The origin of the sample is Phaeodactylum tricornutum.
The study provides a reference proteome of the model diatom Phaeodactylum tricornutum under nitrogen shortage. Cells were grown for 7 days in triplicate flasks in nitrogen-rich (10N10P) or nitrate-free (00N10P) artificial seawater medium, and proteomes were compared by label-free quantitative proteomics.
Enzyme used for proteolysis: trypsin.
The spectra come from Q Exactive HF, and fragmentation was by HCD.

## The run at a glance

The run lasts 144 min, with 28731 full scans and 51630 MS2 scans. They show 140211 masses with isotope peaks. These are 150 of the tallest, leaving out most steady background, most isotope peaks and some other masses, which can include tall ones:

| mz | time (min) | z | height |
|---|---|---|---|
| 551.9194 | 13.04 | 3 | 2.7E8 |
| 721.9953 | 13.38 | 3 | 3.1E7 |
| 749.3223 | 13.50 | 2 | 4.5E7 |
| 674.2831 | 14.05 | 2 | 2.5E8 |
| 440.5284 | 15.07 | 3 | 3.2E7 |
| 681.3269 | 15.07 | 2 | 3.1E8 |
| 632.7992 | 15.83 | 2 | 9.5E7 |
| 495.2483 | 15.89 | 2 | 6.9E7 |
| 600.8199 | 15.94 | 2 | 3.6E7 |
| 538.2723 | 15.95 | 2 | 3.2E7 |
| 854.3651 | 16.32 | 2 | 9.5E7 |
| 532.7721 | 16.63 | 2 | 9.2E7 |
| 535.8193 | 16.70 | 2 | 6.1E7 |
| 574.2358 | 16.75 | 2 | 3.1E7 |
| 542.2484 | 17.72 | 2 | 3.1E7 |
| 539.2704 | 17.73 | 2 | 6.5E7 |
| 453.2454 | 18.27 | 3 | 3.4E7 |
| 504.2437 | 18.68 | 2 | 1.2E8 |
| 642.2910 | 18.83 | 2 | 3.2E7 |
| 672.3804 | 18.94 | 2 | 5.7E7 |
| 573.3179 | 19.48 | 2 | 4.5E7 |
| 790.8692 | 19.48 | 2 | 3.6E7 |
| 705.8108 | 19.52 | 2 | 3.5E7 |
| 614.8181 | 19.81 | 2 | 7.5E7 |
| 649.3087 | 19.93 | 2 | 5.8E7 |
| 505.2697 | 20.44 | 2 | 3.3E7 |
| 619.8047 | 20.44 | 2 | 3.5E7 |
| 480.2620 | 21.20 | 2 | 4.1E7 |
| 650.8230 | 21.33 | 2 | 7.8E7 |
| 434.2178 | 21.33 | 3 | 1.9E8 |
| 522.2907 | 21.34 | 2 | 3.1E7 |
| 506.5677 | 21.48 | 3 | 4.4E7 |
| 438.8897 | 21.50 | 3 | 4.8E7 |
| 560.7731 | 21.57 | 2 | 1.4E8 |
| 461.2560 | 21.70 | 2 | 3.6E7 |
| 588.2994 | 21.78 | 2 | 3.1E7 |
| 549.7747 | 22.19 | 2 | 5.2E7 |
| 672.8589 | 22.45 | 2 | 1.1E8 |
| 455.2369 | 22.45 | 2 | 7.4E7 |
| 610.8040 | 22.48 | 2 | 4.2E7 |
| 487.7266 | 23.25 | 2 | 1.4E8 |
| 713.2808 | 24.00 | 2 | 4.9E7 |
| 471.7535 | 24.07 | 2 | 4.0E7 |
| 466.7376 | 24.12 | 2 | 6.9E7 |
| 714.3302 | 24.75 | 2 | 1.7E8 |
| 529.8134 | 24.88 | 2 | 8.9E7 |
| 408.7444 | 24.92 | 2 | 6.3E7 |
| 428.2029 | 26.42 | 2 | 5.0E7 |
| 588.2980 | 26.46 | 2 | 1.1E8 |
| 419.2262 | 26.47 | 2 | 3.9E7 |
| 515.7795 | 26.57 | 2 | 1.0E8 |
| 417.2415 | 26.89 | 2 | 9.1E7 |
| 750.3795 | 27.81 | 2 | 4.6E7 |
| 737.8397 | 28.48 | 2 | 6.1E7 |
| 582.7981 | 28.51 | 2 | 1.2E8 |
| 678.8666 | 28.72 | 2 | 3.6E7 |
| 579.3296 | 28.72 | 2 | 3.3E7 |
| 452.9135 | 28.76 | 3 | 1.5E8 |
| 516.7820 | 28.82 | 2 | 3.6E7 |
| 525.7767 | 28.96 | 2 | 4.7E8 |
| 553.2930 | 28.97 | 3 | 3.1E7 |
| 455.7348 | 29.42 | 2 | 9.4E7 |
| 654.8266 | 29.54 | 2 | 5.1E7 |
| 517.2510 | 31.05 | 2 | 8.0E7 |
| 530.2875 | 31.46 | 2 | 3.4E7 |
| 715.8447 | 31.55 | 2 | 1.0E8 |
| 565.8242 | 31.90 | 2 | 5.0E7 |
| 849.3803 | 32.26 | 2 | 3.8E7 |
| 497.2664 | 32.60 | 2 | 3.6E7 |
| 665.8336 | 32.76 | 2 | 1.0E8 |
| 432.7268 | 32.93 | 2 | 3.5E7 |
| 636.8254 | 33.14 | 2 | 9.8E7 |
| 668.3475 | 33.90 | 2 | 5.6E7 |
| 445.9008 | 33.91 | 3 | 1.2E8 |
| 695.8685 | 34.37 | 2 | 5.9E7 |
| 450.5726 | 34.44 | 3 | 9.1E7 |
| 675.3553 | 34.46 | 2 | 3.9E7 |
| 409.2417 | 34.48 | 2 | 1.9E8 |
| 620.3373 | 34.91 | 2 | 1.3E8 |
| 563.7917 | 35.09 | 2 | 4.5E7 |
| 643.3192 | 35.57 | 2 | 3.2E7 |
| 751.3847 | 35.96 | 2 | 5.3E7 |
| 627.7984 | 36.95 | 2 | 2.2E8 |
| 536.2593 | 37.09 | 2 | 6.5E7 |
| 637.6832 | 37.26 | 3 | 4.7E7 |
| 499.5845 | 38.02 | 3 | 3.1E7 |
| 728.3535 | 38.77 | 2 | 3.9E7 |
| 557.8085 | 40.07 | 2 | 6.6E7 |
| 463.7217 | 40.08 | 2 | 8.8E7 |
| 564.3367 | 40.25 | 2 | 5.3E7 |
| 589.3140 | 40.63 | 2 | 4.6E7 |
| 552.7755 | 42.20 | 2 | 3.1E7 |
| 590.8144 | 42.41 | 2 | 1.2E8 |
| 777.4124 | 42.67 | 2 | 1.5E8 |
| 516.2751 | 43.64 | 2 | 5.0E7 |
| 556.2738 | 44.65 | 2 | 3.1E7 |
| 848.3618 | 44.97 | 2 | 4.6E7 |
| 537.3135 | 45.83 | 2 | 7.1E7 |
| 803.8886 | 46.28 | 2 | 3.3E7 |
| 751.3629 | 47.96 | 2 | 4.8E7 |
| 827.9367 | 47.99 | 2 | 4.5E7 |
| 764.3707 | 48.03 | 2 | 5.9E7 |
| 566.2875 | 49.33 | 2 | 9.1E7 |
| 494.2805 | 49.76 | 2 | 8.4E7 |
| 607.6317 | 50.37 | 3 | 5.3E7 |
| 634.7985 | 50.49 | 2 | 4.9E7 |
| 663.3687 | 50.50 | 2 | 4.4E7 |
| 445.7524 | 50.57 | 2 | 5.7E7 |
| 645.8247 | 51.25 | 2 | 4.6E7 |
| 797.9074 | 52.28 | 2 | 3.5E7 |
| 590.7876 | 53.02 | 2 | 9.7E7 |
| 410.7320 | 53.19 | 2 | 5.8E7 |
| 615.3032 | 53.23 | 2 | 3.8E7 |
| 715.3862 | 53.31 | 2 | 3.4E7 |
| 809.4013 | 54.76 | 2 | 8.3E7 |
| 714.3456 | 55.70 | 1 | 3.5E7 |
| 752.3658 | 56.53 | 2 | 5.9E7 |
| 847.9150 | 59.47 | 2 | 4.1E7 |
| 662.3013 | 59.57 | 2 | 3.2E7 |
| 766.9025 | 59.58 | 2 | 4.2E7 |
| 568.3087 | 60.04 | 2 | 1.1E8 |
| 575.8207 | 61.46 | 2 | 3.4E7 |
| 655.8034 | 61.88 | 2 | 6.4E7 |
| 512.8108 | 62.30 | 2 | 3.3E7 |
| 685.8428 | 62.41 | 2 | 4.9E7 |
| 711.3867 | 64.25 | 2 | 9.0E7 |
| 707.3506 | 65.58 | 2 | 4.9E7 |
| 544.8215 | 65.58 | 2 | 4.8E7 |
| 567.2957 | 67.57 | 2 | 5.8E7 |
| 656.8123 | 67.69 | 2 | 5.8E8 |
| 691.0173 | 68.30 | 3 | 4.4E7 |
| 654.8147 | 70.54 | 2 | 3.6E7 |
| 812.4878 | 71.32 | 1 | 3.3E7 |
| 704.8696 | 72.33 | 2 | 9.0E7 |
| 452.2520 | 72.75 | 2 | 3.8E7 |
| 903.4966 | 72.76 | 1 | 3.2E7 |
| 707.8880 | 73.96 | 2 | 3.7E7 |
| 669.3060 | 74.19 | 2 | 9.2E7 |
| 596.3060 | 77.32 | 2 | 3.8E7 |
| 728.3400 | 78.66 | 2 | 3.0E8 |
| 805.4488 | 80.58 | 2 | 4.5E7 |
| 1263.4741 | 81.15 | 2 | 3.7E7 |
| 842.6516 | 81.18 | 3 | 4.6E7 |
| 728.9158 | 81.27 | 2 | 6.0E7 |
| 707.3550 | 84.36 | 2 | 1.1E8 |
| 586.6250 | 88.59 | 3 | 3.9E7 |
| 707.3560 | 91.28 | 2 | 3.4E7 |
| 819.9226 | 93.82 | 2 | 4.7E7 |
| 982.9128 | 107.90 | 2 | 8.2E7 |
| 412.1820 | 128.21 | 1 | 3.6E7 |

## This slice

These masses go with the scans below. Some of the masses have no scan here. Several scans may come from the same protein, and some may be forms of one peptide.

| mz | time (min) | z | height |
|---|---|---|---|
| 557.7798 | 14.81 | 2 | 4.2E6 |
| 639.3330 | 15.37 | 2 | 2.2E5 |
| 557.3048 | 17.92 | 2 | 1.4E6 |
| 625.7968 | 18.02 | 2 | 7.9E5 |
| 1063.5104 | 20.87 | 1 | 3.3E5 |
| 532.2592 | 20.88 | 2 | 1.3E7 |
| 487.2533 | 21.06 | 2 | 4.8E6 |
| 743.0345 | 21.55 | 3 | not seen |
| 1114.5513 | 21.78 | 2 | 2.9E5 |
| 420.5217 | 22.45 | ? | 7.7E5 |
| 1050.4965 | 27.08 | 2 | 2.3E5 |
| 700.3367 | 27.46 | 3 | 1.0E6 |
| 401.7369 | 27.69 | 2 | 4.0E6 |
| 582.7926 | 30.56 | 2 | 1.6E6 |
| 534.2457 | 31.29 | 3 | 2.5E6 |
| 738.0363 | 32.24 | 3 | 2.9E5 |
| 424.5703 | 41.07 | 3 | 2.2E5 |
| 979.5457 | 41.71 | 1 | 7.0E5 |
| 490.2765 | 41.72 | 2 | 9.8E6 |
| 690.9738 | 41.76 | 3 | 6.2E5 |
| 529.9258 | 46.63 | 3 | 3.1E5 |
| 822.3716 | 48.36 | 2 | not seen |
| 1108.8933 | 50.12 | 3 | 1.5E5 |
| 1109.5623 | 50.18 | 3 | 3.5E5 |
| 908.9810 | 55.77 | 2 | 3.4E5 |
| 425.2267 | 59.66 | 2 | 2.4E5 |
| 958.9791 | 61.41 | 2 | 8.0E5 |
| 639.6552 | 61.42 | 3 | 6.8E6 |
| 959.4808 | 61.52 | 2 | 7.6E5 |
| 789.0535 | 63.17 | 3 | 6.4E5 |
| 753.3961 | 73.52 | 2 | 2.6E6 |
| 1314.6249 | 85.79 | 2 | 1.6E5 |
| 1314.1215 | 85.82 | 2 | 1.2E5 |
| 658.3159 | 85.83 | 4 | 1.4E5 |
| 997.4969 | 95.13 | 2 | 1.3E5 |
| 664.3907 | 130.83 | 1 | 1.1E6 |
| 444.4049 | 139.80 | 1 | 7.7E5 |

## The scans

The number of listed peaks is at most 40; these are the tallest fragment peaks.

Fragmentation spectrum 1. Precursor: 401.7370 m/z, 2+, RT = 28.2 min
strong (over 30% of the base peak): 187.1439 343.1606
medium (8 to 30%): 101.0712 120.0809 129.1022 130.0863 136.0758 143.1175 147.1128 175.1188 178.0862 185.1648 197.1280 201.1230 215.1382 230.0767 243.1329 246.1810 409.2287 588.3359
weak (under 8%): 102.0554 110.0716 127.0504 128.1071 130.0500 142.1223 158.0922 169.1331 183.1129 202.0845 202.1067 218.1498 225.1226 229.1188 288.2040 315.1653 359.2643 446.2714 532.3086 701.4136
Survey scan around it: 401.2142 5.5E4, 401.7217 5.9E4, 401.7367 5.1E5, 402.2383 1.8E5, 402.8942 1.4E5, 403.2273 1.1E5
Best match: TLNDLVK [secure]
From: Uncharacterized protein (PTTT1_LOCUS13886, A0A8J9X509)
What each peak is: 147.11 [y1] | 246.18 [y2] | 359.26 [y3] | 588.34 [y5] | 701.41 [y6] | 215.14 [b2] | 129.10 [y1-H2O] | 130.09 [y1-NH3] | 197.13 [b2-H2O] | 187.14 [a2] | 343.16 [int LND]

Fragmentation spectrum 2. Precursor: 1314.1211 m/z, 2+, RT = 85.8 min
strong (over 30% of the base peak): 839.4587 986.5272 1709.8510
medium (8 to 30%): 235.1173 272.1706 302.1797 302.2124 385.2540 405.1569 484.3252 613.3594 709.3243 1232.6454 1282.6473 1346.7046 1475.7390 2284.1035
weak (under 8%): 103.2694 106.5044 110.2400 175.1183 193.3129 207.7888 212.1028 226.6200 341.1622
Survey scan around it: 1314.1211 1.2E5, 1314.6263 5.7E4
Best match: AWM[+15.9949]AAQDQPHENFVFPEEVLPR [secure]
From: Photosystem II D2 protein (psbD, A0T097)
What each peak is: 175.12 [y1] | 272.17 [y2] | 385.25 [y3] | 484.33 [y4] | 613.36 [y5] | 839.46 [y7] | 986.53 [y8] | 1346.70 [y11] | 1475.74 [y12] | 1709.85 [y14] | 405.16 [b3] | 341.16 [b3-CH4SO] | 235.12 [int PH]

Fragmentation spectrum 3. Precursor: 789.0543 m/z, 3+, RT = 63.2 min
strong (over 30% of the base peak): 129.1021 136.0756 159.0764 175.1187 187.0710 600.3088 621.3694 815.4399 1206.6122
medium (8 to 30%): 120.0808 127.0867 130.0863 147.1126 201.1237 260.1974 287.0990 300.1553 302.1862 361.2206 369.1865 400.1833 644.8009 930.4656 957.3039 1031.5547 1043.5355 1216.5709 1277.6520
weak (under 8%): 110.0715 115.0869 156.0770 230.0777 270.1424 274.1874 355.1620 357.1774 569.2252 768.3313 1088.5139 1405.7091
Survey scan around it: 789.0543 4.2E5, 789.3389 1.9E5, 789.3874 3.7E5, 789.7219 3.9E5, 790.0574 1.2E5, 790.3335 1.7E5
Best match: DALGNDIM[+15.9949]AK[+43.0058]AYLDSKPVNDR [uncertain]
From: plastoquinol--plastocyanin reductase (PHATR_13358, B5Y3C9), if the peptide is right
What each peak is: 175.12 [y1] | 600.31 [y5] | 815.44 [y7] | 930.47 [y8] | 1043.54 [y9] | 1206.61 [y10] | 1277.65 [y11] | 187.07 [b2] | 300.16 [b3] | 357.18 [b4] | 1088.51 [b10] | 569.23 [b6-NH3] | 159.08 [a2] | 230.08 [int ND] | 287.10 [int GND] | 400.18 [int LGND] | 136.08 [Y immonium]

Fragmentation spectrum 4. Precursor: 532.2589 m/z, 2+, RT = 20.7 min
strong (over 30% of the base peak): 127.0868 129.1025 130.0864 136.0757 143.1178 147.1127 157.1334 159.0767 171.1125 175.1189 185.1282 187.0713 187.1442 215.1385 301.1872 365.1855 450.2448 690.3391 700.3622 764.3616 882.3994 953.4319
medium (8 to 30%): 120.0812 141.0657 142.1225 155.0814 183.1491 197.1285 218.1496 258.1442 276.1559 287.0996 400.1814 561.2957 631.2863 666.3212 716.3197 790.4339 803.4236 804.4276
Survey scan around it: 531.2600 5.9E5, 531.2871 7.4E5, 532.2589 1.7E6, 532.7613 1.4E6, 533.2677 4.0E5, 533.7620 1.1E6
Best match: DALGNDIM[+15.9949]AK [secure]
From: plastoquinol--plastocyanin reductase (PHATR_13358, B5Y3C9)
What each peak is: 147.11 [y1] | 218.15 [y2] | 365.19 [y3] | 764.36 [y7] | 187.07 [b2] | 129.10 [y1-H2O] | 130.09 [y1-NH3] | 301.19 [y3-CH4SO] | 700.36 [y7-CH4SO] | 159.08 [a2] | 287.10 [int GND] | 400.18 [int LGND]

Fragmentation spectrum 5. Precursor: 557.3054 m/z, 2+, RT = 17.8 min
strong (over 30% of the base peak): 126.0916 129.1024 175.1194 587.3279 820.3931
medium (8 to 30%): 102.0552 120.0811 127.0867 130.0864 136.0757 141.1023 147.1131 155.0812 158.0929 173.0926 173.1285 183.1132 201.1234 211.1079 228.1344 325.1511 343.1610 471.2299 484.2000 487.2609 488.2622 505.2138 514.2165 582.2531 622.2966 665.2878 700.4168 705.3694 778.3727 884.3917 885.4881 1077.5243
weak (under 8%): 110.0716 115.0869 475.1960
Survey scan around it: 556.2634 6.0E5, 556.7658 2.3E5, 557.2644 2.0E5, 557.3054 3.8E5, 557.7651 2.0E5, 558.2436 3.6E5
Best match: EVNAIVANQR [secure]
From: CRAL-TRIO domain-containing protein (PTTT1_LOCUS30838, A0A8J9X4X9)
What each peak is: 175.12 [y1] | 488.26 [y4] | 587.33 [y5] | 700.42 [y6] | 885.49 [y8] | 343.16 [b3] | 158.09 [y1-NH3] | 471.23 [y4-NH3] | 211.11 [b2-H2O] | 325.15 [b3-H2O] | 102.06 [a1] | 201.12 [a2]

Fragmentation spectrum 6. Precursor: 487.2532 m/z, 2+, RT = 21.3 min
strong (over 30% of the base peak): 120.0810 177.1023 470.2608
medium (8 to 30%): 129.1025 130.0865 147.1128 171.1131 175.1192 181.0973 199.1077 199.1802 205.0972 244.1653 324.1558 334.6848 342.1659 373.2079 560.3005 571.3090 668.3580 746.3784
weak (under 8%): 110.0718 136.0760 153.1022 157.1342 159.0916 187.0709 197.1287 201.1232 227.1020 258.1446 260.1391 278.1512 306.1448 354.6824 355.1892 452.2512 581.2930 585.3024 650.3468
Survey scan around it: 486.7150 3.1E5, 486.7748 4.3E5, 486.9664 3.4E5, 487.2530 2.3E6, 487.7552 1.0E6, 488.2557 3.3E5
Best match: GFTPTPPEK [secure]
From: Uncharacterized protein (PTTT1_LOCUS13886, A0A8J9X509)
What each peak is: 147.11 [y1] | 373.21 [y3] | 470.26 [y4] | 571.31 [y5] | 668.36 [y6] | 334.68 [y6²⁺] | 205.10 [b2] | 306.14 [b3] | 129.10 [y1-H2O] | 130.09 [y1-NH3] | 258.14 [y2-H2O] | 452.25 [y4-H2O] | 650.35 [y6-H2O] | 177.10 [a2] | 278.15 [a3] | 171.11 [int TP-CO] | 181.10 [int TP-H2O] | 199.11 [int TP] | 227.10 [int PE] | 324.16 [int PPE] | 120.08 [F immonium]

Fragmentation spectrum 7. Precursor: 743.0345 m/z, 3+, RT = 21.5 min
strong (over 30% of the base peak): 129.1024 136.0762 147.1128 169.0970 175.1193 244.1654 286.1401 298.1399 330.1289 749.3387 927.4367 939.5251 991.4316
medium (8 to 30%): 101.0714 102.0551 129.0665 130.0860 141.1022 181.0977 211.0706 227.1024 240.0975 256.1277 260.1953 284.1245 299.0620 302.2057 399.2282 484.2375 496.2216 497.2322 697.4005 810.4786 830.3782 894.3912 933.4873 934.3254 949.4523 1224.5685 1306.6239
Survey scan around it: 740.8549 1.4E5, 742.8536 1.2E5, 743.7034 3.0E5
Best match: KLAQQQIEPAEPTM[+15.9949]ADDTPK [probable]
From: Uncharacterized protein (PTTT1_LOCUS13886, A0A8J9X509)
What each peak is: 147.11 [y1] | 244.17 [y2] | 894.39 [y8] | 991.43 [y9] | 496.22 [y9²⁺] | 697.40 [b6] | 810.48 [b7] | 939.53 [b8] | 129.10 [y1-H2O] | 130.09 [y1-NH3] | 927.44 [y9-CH4SO] | 1224.57 [y12-CH4SO] | 298.14 [int EPA] | 101.07 [Q immonium] | 102.06 [E immonium]

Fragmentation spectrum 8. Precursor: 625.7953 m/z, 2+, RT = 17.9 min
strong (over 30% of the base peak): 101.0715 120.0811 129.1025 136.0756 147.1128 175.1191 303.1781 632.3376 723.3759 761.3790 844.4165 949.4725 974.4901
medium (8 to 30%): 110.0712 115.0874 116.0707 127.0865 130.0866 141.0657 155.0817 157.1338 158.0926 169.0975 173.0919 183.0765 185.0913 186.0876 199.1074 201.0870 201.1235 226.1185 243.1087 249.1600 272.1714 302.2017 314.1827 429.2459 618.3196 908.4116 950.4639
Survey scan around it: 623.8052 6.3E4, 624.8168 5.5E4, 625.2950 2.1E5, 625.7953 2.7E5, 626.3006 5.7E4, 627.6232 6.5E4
Best match: GGAGVM[+15.9949]ESLEQR as its M+1 isotope [secure]
From: Replication protein A subunit (RPA1, B7G5L2)
What each peak is: 175.12 [y1] | 303.18 [y2] | 632.34 [y5] | 761.38 [y6] | 908.41 [y7] | 186.09 [b3] | 243.11 [b4] | 844.42 [y7-CH4SO] | 158.09 [a3] | 101.07 [Q immonium]

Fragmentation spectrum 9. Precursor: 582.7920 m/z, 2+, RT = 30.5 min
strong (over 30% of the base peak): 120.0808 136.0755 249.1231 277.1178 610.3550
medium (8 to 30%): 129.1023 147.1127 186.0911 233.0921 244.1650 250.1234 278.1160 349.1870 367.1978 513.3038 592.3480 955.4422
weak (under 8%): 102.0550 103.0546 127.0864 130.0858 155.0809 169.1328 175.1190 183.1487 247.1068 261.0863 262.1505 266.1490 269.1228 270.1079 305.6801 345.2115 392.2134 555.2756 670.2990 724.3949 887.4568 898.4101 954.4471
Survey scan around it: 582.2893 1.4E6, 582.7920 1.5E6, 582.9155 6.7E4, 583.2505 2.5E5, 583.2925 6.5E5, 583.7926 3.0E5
Best match: FEYNPPATPK as its M+1 isotope [secure]
From: Uncharacterized protein (PTTT1_LOCUS13886, A0A8J9X509)
What each peak is: 147.11 [y1] | 244.17 [y2] | 345.21 [y3] | 513.30 [y5] | 610.36 [y6] | 305.68 [y6²⁺] | 724.39 [y7] | 887.46 [y8] | 277.12 [b2] | 129.10 [y1-H2O] | 130.09 [y1-NH3] | 592.35 [y6-H2O] | 249.12 [a2] | 266.15 [int PPA] | 367.20 [int PPAT] | 102.06 [E immonium] | 120.08 [F immonium] | 136.08 [Y immonium]

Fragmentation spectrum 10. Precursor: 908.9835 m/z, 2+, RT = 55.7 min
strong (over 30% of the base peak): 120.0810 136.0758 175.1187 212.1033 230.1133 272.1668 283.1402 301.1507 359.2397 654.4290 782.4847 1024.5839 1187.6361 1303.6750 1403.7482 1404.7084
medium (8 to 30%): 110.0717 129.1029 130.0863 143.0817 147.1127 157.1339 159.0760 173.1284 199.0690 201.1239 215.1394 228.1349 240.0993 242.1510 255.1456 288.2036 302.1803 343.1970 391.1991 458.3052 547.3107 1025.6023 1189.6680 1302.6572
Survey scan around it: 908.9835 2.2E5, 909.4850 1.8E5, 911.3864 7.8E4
Best match: AASALTDYNQQPVVAIR [secure]
From: Replication protein A subunit (RPA1, B7G5L2)
What each peak is: 175.12 [y1] | 288.20 [y2] | 359.24 [y3] | 458.31 [y4] | 654.43 [y6] | 782.48 [y7] | 1024.58 [y9] | 1187.64 [y10] | 1302.66 [y11] | 1403.75 [y12] | 143.08 [b2] | 230.11 [b3] | 301.15 [b4] | 212.10 [b3-H2O] | 283.14 [b4-H2O] | 159.08 [int AS] | 215.14 [int LT] | 343.20 [int ASAL] | 136.08 [Y immonium]

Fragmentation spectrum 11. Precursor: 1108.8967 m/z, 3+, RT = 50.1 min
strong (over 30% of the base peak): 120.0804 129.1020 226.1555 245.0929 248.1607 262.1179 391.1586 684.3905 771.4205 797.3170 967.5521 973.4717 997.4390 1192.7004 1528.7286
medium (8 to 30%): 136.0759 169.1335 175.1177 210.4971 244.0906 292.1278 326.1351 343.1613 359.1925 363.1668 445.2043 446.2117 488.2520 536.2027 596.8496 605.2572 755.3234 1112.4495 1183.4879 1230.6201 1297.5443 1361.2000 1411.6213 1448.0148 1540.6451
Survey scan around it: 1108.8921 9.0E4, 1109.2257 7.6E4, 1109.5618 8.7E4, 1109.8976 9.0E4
Best match: FNEVDPVYQASKPGETASPDPKPVSPPLETK [probable]
From: Uncharacterized protein (PTTT1_LOCUS13886, A0A8J9X509)
What each peak is: 248.16 [y2] | 684.39 [y6] | 771.42 [y7] | 967.55 [y9] | 1192.70 [y11] | 596.85 [y11²⁺] | 262.12 [b2] | 391.16 [b3] | 605.26 [b5] | 129.10 [y1-H2O] | 359.19 [y3-H2O] | 245.09 [b2-NH3] | 363.17 [a3] | 226.16 [int KP] | 244.09 [int NE] | 292.13 [int YQ] | 343.16 [int NEV] | 488.25 [int PVYQ] | 120.08 [F immonium] | 136.08 [Y immonium]

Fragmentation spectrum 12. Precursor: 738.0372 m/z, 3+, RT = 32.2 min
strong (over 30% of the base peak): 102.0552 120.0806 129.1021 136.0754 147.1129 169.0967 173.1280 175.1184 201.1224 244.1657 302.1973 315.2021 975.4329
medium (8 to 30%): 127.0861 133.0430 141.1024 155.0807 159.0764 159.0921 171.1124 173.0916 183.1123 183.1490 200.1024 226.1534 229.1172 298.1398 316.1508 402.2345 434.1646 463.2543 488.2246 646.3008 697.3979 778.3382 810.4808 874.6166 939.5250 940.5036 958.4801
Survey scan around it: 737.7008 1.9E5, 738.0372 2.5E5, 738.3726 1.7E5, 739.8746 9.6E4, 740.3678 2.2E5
Best match: KLAQQQIEPAEPTMADDTPK as its M+1 isotope [probable]
From: Uncharacterized protein (PTTT1_LOCUS13886, A0A8J9X509)
What each peak is: 147.11 [y1] | 244.17 [y2] | 646.30 [y6] | 975.43 [y9] | 488.22 [y9²⁺] | 697.40 [b6] | 810.48 [b7] | 939.53 [b8] | 129.10 [y1-H2O] | 226.15 [y2-H2O] | 298.14 [int EPA] | 102.06 [E immonium]

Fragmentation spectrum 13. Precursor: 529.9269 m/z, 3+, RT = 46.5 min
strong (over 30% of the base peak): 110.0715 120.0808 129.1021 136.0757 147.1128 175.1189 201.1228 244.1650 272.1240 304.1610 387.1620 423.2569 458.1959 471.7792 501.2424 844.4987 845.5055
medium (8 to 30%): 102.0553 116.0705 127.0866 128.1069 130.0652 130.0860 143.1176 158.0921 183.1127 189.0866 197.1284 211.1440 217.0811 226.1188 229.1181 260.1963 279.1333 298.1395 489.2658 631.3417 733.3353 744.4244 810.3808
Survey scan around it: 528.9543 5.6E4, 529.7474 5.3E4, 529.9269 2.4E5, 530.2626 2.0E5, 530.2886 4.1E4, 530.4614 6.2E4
Best match: DFTHAIGIDEGPSTK [uncertain] or AWEAVGNENEVLEK [outside chance]
The fragments do not clearly separate these candidates.
From: Uncharacterized protein (PTTT1_LOCUS24849, A0A8J9X4B3), if the peptide is right
What each peak is (best match): 147.11 [y1] | 489.27 [y5] | 733.34 [y7] | 129.10 [y1-H2O] | 130.09 [y1-NH3] | 116.07 [y2-NH3²⁺] | 102.06 [E immonium] | 110.07 [H immonium] | 120.08 [F immonium]

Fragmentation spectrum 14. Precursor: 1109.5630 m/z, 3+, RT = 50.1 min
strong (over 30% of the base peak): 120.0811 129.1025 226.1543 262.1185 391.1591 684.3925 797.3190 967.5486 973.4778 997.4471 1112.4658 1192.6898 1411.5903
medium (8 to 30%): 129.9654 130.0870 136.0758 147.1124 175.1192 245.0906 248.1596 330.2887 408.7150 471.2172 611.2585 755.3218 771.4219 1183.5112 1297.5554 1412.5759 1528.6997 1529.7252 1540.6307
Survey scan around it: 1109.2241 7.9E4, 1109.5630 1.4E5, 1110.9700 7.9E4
Best match: FNEVDPVYQASKPGETASPDPKPVSPPLETK as its M+2 isotope [probable]
From: Uncharacterized protein (PTTT1_LOCUS13886, A0A8J9X509)
What each peak is: 147.11 [y1] | 248.16 [y2] | 684.39 [y6] | 771.42 [y7] | 967.55 [y9] | 1192.69 [y11] | 262.12 [b2] | 391.16 [b3] | 129.10 [y1-H2O] | 130.09 [y1-NH3] | 245.09 [b2-NH3] | 226.15 [int KP] | 120.08 [F immonium] | 136.08 [Y immonium]

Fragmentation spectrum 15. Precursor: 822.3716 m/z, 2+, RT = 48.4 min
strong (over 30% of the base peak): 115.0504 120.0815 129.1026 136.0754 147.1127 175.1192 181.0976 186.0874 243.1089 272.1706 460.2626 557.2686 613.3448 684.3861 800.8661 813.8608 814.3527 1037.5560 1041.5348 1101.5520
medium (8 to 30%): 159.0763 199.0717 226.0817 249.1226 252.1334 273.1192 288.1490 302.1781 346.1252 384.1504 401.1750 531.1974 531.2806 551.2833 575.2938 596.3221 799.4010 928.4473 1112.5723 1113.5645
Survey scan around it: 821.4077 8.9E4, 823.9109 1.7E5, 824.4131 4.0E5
Best match: [+43.0058]-AASEEFYIDDERR [probable]
From: plastoquinol--plastocyanin reductase (PHATR_13358, B5Y3C9)
What each peak is: 175.12 [y1] | 460.26 [y3] | 575.29 [y4] | 557.27 [y8²⁺] | 115.05 [b1] | 186.09 [b2] | 273.12 [b3] | 384.15 [b4-H2O] | 813.86 [precursor-NH3²⁺] | 346.13 [int SEE] | 401.18 [int DER] | 120.08 [F immonium] | 136.08 [Y immonium]

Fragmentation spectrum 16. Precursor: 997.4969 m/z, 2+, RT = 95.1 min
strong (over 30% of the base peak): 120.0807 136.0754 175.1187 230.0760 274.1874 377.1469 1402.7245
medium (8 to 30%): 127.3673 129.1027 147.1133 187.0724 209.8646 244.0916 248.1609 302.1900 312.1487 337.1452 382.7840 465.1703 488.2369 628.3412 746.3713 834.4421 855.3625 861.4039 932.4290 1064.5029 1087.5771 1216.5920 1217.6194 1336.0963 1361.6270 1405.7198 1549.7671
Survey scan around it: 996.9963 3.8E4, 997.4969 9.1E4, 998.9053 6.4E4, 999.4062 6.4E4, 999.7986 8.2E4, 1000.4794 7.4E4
Best match: GEGSLFSVELLDQTQDVR as its M+1 isotope [secure]
From: Replication protein A subunit (RPA1, B7G5L2)
What each peak is: 175.12 [y1] | 274.19 [y2] | 746.37 [y6] | 861.40 [y7] | 1087.58 [y9] | 1402.72 [y12] | 1549.77 [y13] | 187.07 [b2] | 244.09 [b3] | 120.08 [F immonium]

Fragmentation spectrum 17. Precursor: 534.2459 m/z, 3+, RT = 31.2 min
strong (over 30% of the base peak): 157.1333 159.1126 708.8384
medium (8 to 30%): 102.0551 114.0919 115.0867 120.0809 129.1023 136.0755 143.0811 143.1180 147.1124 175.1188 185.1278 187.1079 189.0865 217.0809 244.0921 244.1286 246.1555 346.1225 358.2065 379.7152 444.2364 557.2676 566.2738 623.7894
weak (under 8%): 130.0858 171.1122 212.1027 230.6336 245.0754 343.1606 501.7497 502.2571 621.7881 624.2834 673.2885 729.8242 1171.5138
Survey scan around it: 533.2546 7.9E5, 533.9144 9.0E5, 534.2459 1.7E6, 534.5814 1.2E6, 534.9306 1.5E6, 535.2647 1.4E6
Best match: AASEEFYIDDERR [probable]
From: plastoquinol--plastocyanin reductase (PHATR_13358, B5Y3C9)
What each peak is: 175.12 [y1] | 230.63 [y3²⁺] | 557.27 [y8²⁺] | 621.79 [y9²⁺] | 729.82 [y11²⁺] | 143.08 [b2] | 673.29 [y5-NH3] | 212.10 [b3-H2O] | 115.09 [a2] | 346.12 [int SEE] | 102.06 [E immonium] | 120.08 [F immonium] | 136.08 [Y immonium]

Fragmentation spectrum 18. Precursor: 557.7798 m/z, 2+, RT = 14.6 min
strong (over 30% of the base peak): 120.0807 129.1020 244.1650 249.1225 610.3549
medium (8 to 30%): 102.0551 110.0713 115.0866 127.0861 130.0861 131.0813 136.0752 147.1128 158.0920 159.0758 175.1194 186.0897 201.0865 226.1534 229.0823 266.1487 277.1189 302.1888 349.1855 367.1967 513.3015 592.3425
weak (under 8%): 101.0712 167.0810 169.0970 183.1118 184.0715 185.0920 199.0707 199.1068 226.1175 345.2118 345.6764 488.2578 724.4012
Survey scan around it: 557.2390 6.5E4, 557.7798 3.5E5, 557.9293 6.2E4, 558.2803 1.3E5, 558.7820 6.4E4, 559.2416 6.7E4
Best match: FENNPPATPK [secure]
From: a variant or close relative of Uncharacterized protein (PTTT1_LOCUS13886, A0A8J9X509)
What each peak is: 147.11 [y1] | 244.17 [y2] | 345.21 [y3] | 513.30 [y5] | 610.35 [y6] | 724.40 [y7] | 277.12 [b2] | 129.10 [y1-H2O] | 130.09 [y1-NH3] | 226.15 [y2-H2O] | 592.34 [y6-H2O] | 249.12 [a2] | 169.10 [int PA] | 199.11 [int TP] | 266.15 [int PPA] | 367.20 [int PPAT] | 102.06 [E immonium] | 120.08 [F immonium]

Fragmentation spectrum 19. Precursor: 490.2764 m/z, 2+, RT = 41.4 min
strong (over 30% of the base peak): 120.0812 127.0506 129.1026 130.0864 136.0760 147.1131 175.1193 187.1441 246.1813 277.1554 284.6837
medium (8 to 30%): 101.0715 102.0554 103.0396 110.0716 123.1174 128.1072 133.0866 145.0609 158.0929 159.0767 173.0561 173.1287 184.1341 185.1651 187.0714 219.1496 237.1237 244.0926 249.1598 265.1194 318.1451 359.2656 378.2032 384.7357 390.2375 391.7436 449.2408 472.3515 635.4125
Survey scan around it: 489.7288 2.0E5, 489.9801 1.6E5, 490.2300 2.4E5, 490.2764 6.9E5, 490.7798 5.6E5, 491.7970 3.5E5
Best match: GDATYLIVK [secure]
From: plastoquinol--plastocyanin reductase (PHATR_13358, B5Y3C9)
What each peak is: 147.11 [y1] | 246.18 [y2] | 359.27 [y3] | 472.35 [y4] | 635.41 [y5] | 173.06 [b2] | 244.09 [b3] | 129.10 [y1-H2O] | 130.09 [y1-NH3] | 145.06 [a2] | 378.20 [int TYL] | 390.24 [int YLI] | 449.24 [int ATYL] | 136.08 [Y immonium]

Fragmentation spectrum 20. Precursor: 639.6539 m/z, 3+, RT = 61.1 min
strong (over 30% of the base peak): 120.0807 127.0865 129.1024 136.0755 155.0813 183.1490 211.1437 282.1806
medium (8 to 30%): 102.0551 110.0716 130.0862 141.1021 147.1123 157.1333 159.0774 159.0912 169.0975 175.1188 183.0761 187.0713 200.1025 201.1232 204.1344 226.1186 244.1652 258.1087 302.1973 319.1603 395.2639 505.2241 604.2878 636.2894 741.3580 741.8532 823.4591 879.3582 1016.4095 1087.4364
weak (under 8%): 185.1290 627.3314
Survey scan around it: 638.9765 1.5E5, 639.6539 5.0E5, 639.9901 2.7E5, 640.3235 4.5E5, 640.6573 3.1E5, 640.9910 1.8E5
Best match: GPAPLPLALAHC[+57.0215]DVGEDGK [secure]
From: plastoquinol--plastocyanin reductase (PHATR_13358, B5Y3C9)
What each peak is: 147.11 [y1] | 204.13 [y2] | 319.16 [y3] | 505.22 [y5] | 604.29 [y6] | 879.36 [y8] | 1016.41 [y9] | 1087.44 [y10] | 636.29 [y12²⁺] | 741.36 [y14²⁺] | 155.08 [b2] | 226.12 [b3] | 129.10 [y1-H2O] | 130.09 [y1-NH3] | 127.09 [a2] | 141.10 [int PA-CO] | 157.13 [int LA-CO] | 159.08 [int GE-CO] | 169.10 [int PA] | 183.15 [int PL-CO] | 185.13 [int LA] | 187.07 [int GE] | 211.14 [int PL] | 282.18 [int APL] | 395.26 [int LPLA] | 102.06 [E immonium] | 110.07 [H immonium] | 741.85 [y14²⁺ M+1]

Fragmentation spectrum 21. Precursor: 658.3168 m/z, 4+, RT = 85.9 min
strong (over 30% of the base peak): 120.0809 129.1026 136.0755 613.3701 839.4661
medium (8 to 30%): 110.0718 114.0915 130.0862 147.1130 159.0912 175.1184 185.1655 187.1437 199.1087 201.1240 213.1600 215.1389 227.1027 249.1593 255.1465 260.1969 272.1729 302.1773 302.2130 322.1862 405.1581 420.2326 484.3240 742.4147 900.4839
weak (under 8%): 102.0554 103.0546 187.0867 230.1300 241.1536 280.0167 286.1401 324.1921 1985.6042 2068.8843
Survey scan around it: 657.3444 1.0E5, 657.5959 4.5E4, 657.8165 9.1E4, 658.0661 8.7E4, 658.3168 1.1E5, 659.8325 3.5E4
Best match: AWM[+15.9949]AAQDQPHENFVFPEEVLPR as its M+3 isotope [probable]
From: Photosystem II D2 protein (psbD, A0T097)
What each peak is: 175.12 [y1] | 272.17 [y2] | 484.32 [y4] | 613.37 [y5] | 742.41 [y6] | 839.47 [y7] | 420.23 [y7²⁺] | 405.16 [b3] | 255.15 [y2-NH3] | 230.13 [a2] | 185.17 [int VL-CO] | 199.11 [int PE-CO] | 213.16 [int VL] | 227.10 [int PE] | 102.06 [E immonium] | 110.07 [H immonium] | 120.08 [F immonium] | 159.09 [W immonium]

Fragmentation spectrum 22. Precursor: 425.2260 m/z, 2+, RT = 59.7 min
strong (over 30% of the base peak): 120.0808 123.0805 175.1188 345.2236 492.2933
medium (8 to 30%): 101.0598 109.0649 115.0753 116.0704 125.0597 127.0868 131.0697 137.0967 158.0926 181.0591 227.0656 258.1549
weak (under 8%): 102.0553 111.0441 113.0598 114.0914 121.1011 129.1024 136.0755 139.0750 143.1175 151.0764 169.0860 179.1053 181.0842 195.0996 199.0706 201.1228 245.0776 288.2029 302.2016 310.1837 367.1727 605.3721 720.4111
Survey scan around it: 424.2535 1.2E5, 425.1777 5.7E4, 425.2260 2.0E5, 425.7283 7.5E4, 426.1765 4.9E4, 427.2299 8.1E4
Best match: EDLFGLR [secure]
From: palmitoyl-CoA hydrolase (PTTT1_LOCUS44562, A0A8J9TW79)
What each peak is: 175.12 [y1] | 288.20 [y2] | 345.22 [y3] | 492.29 [y4] | 605.37 [y5] | 720.41 [y6] | 245.08 [b2] | 158.09 [y1-NH3] | 227.07 [b2-H2O] | 102.06 [a1] | 120.08 [F immonium]

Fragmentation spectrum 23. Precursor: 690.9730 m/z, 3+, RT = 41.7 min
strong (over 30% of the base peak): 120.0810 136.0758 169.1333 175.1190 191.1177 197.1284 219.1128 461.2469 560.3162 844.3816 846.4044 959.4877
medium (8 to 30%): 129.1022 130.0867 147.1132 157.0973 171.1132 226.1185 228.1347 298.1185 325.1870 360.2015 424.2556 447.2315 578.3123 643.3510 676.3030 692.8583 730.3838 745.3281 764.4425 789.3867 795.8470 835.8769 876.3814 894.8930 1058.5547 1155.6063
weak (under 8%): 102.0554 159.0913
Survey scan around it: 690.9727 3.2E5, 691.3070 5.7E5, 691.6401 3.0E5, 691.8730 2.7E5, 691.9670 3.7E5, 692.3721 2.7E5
Best match: AFTPTQSEETYSM[+15.9949]VTANR and a sodium ion in place of a proton (+21.982 Da), position not fixed by the fragments [uncertain]
From: Photosystem II D2 protein (psbD, A0T097), if the peptide is right
What each peak is: 175.12 [y1] | 360.20 [y3] | 461.25 [y4] | 560.32 [y5] | 876.38 [y15²⁺] | 219.11 [b2] | 643.35 [y6-CH4SO] | 730.38 [y7-CH4SO] | 844.38 [y15-CH4SO²⁺] | 191.12 [a2] | 102.06 [E immonium] | 120.08 [F immonium] | 136.08 [Y immonium]

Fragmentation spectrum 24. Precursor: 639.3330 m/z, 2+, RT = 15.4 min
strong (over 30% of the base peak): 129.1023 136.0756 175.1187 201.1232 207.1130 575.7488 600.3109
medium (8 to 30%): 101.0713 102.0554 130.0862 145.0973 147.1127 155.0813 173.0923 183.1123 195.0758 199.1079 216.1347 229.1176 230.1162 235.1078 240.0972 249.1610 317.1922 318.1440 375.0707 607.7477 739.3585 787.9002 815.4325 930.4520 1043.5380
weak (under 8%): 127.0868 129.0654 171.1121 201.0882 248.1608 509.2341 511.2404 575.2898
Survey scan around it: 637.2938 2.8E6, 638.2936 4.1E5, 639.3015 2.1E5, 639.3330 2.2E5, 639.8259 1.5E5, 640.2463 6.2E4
Best match: AYLDSKPVNDR [probable]
From: plastoquinol--plastocyanin reductase (PHATR_13358, B5Y3C9)
What each peak is: 175.12 [y1] | 600.31 [y5] | 815.43 [y7] | 930.45 [y8] | 1043.54 [y9] | 235.11 [b2] | 207.11 [a2] | 136.08 [Y immonium]

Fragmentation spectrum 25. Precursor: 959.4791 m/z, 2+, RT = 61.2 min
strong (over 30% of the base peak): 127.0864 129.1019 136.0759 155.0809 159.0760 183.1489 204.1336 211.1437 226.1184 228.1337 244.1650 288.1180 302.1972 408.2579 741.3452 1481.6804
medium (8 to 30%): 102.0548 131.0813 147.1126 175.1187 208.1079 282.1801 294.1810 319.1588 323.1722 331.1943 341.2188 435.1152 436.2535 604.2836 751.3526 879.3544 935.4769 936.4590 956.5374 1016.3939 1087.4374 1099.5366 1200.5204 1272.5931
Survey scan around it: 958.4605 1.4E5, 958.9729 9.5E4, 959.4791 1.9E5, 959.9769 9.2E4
Best match: GPAPLPLALAHC[+57.0215]DVGEDGK as its M+1 isotope [secure]
From: plastoquinol--plastocyanin reductase (PHATR_13358, B5Y3C9)
What each peak is: 147.11 [y1] | 204.13 [y2] | 319.16 [y3] | 604.28 [y6] | 879.35 [y8] | 1016.39 [y9] | 1087.44 [y10] | 1200.52 [y11] | 1481.68 [y14] | 741.35 [y14²⁺] | 155.08 [b2] | 226.12 [b3] | 323.17 [b4] | 436.25 [b5] | 129.10 [y1-H2O] | 208.11 [b3-H2O] | 127.09 [a2] | 408.26 [a5] | 282.18 [int APL] | 102.05 [E immonium]

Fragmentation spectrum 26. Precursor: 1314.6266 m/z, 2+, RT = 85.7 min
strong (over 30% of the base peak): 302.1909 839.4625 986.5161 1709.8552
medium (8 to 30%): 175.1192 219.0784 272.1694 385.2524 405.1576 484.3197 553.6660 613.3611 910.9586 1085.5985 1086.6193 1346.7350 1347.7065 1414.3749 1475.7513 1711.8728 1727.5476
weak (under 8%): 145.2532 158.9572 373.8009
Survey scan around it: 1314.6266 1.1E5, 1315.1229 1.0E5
Best match: AWM[+15.9949]AAQDQPHENFVFPEEVLPR as its M+1 isotope [secure]
From: Photosystem II D2 protein (psbD, A0T097)
What each peak is: 175.12 [y1] | 272.17 [y2] | 385.25 [y3] | 484.32 [y4] | 613.36 [y5] | 839.46 [y7] | 986.52 [y8] | 1085.60 [y9] | 1346.74 [y11] | 1475.75 [y12] | 1709.86 [y14] | 405.16 [b3] | 910.96 [y15-NH3²⁺] | 219.08 [int M[+15.9949]A]

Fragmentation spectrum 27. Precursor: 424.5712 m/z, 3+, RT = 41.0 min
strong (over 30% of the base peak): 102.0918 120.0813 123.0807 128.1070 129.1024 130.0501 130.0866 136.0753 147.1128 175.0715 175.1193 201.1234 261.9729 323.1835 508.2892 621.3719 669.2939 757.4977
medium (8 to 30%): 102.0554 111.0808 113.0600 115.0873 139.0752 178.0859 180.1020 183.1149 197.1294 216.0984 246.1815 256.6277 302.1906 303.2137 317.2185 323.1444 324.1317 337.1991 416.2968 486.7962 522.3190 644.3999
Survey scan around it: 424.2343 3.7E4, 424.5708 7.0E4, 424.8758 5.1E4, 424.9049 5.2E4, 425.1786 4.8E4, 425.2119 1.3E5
Best match: DSPSQLDLLKR [probable]
From: CRAL-TRIO domain-containing protein (PTTT1_LOCUS30838, A0A8J9X4X9)
What each peak is: 175.12 [y1] | 303.21 [y2] | 416.30 [y3] | 644.40 [y5] | 757.50 [y6] | 486.80 [y8²⁺] | 175.07 [a2]

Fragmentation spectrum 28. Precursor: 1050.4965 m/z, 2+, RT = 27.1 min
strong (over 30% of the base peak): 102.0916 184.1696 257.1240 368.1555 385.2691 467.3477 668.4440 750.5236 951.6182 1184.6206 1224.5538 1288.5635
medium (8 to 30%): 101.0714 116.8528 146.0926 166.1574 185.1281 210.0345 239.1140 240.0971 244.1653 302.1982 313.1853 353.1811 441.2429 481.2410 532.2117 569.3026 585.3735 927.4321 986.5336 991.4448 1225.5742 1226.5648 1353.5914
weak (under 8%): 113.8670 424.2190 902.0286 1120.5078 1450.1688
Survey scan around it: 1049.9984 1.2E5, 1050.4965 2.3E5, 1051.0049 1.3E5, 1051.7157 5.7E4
Best match: LAQQQIEPAEPTM[+15.9949]ADDTPK as its M+1 isotope [probable]
From: Uncharacterized protein (PTTT1_LOCUS13886, A0A8J9X509)
What each peak is: 244.17 [y2] | 991.44 [y9] | 1288.56 [y12] | 185.13 [b2] | 313.19 [b3] | 441.24 [b4] | 569.30 [b5] | 424.22 [b4-NH3] | 101.07 [Q immonium]

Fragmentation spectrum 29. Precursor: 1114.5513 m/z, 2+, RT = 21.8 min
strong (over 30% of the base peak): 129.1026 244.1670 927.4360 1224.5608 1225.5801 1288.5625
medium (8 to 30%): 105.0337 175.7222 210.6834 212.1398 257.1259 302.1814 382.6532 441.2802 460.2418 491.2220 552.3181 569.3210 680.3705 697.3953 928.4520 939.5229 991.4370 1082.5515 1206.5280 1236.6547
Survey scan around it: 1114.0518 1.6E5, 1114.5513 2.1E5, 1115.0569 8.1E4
Best match: KLAQQQIEPAEPTM[+15.9949]ADDTPK as its M+1 isotope [probable]
From: Uncharacterized protein (PTTT1_LOCUS13886, A0A8J9X509)
What each peak is: 244.17 [y2] | 460.24 [y4] | 991.44 [y9] | 1288.56 [y12] | 441.28 [b4] | 697.40 [b6] | 939.52 [b8] | 1236.65 [b11] | 129.10 [y1-H2O] | 927.44 [y9-CH4SO] | 552.32 [b5-NH3] | 680.37 [b6-NH3] | 257.13 [int QQ]

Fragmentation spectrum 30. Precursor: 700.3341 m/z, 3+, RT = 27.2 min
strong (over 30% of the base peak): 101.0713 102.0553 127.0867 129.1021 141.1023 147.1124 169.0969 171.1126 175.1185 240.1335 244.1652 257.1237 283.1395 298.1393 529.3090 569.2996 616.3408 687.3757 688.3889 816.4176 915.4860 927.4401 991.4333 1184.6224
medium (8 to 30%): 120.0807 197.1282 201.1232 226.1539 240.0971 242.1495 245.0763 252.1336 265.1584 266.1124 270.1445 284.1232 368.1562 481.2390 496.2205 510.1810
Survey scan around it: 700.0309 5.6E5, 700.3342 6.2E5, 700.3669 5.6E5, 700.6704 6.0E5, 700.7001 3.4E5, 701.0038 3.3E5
Relative to scan 7, this peptide measures about 128.10 Da lighter. The peaks in common include that scan's y1, y2, y9 and y9²⁺. Shifted by that mass: that scan's b6 to 569.30 (b5 here).
Best match: LAQQQIEPAEPTM[+15.9949]ADDTPK [uncertain]
From: Uncharacterized protein (PTTT1_LOCUS13886, A0A8J9X509), if the peptide is right
What each peak is: 147.11 [y1] | 244.17 [y2] | 991.43 [y9] | 496.22 [y9²⁺] | 569.30 [b5] | 129.10 [y1-H2O] | 226.15 [y2-H2O] | 927.44 [y9-CH4SO] | 101.07 [Q immonium] | 102.06 [E immonium]

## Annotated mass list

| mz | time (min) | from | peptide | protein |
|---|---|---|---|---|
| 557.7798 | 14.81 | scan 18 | FENNPPATPK | a variant or close relative of Uncharacterized protein (A0A8J9X509) |
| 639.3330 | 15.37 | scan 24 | AYLDSKPVNDR | plastoquinol--plastocyanin reductase (B5Y3C9) |
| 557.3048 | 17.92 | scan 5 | EVNAIVANQR | CRAL-TRIO domain-containing protein (A0A8J9X4X9) |
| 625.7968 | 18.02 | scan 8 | GGAGVM[+15.9949]ESLEQR as its M+1 isotope | RPA1 |
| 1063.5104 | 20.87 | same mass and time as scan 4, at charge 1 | DALGNDIM[+15.9949]AK | plastoquinol--plastocyanin reductase (B5Y3C9) |
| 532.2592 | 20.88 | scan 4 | DALGNDIM[+15.9949]AK | plastoquinol--plastocyanin reductase (B5Y3C9) |
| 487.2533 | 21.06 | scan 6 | GFTPTPPEK | Uncharacterized protein (A0A8J9X509) |
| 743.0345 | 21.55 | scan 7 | KLAQQQIEPAEPTM[+15.9949]ADDTPK | Uncharacterized protein (A0A8J9X509) |
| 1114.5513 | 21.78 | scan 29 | KLAQQQIEPAEPTM[+15.9949]ADDTPK as its M+1 isotope | Uncharacterized protein (A0A8J9X509) |
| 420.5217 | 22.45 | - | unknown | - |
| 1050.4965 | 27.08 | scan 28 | LAQQQIEPAEPTM[+15.9949]ADDTPK as its M+1 isotope | Uncharacterized protein (A0A8J9X509) |
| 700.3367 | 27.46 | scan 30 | LAQQQIEPAEPTM[+15.9949]ADDTPK (uncertain) | Uncharacterized protein (A0A8J9X509), if the peptide is right |
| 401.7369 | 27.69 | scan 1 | TLNDLVK | Uncharacterized protein (A0A8J9X509) |
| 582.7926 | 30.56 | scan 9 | FEYNPPATPK as its M+1 isotope | Uncharacterized protein (A0A8J9X509) |
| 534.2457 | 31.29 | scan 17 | AASEEFYIDDERR | plastoquinol--plastocyanin reductase (B5Y3C9) |
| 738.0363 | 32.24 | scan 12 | KLAQQQIEPAEPTMADDTPK as its M+1 isotope | Uncharacterized protein (A0A8J9X509) |
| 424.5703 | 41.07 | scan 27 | DSPSQLDLLKR | CRAL-TRIO domain-containing protein (A0A8J9X4X9) |
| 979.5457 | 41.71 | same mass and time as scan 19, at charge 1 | GDATYLIVK | plastoquinol--plastocyanin reductase (B5Y3C9) |
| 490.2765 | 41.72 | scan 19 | GDATYLIVK | plastoquinol--plastocyanin reductase (B5Y3C9) |
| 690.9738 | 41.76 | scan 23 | AFTPTQSEETYSM[+15.9949]VTANR, carrying a sodium ion in place of a proton (+21.982 Da) at an undetermined site (only a guess) | psbD, if the peptide is right |
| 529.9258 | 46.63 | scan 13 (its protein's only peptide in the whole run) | DFTHAIGIDEGPSTK (uncertain) | Uncharacterized protein (A0A8J9X4B3), if the peptide is right (rests on one peptide) |
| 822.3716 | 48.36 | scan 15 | [+43.0058]-AASEEFYIDDERR | plastoquinol--plastocyanin reductase (B5Y3C9) |
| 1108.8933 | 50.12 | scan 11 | FNEVDPVYQASKPGETASPDPKPVSPPLETK | Uncharacterized protein (A0A8J9X509) |
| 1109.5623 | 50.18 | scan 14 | FNEVDPVYQASKPGETASPDPKPVSPPLETK as its M+2 isotope | Uncharacterized protein (A0A8J9X509) |
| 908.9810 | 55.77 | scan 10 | AASALTDYNQQPVVAIR | RPA1 |
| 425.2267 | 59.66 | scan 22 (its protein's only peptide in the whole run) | EDLFGLR | palmitoyl-CoA hydrolase (A0A8J9TW79) (rests on one peptide) |
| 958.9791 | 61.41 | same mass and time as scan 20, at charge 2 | GPAPLPLALAHC[+57.0215]DVGEDGK | plastoquinol--plastocyanin reductase (B5Y3C9) |
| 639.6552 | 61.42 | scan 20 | GPAPLPLALAHC[+57.0215]DVGEDGK | plastoquinol--plastocyanin reductase (B5Y3C9) |
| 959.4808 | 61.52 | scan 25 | GPAPLPLALAHC[+57.0215]DVGEDGK as its M+1 isotope | plastoquinol--plastocyanin reductase (B5Y3C9) |
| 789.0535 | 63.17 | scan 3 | DALGNDIM[+15.9949]AK[+43.0058]AYLDSKPVNDR (only a guess) | plastoquinol--plastocyanin reductase (B5Y3C9), if the peptide is right |
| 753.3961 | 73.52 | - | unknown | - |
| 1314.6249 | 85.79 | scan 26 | AWM[+15.9949]AAQDQPHENFVFPEEVLPR as its M+1 isotope | psbD |
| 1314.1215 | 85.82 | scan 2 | AWM[+15.9949]AAQDQPHENFVFPEEVLPR | psbD |
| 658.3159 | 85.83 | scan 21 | AWM[+15.9949]AAQDQPHENFVFPEEVLPR as its M+3 isotope | psbD |
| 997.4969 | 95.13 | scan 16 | GEGSLFSVELLDQTQDVR as its M+1 isotope | RPA1 |
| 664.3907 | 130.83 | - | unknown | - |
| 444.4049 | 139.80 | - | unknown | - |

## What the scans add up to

- Scans 1, 6, 7, 9, 11, 12, 14, 18, 28 and 29: 7 peptides of Uncharacterized protein (PTTT1_LOCUS13886, A0A8J9X509) or of its close relatives. Scan 30 may belong here too.
- Scans 4, 15, 17, 19, 20, 24 and 25: 5 peptides of plastoquinol--plastocyanin reductase (PHATR_13358, B5Y3C9). These scans cover residues 2-14, 56-76, 84-92 and 140-158 of its 178 residues. Scan 3 may belong here too.
- Scans 5 and 27: 2 peptides of CRAL-TRIO domain-containing protein (PTTT1_LOCUS30838, A0A8J9X4X9). These scans cover residues 83-93 and 188-197 of its 310 residues.
- Scans 8, 10 and 16: 3 peptides of Replication protein A subunit (RPA1, B7G5L2). These scans cover residues 194-211, 343-359 and 412-423 of its 606 residues.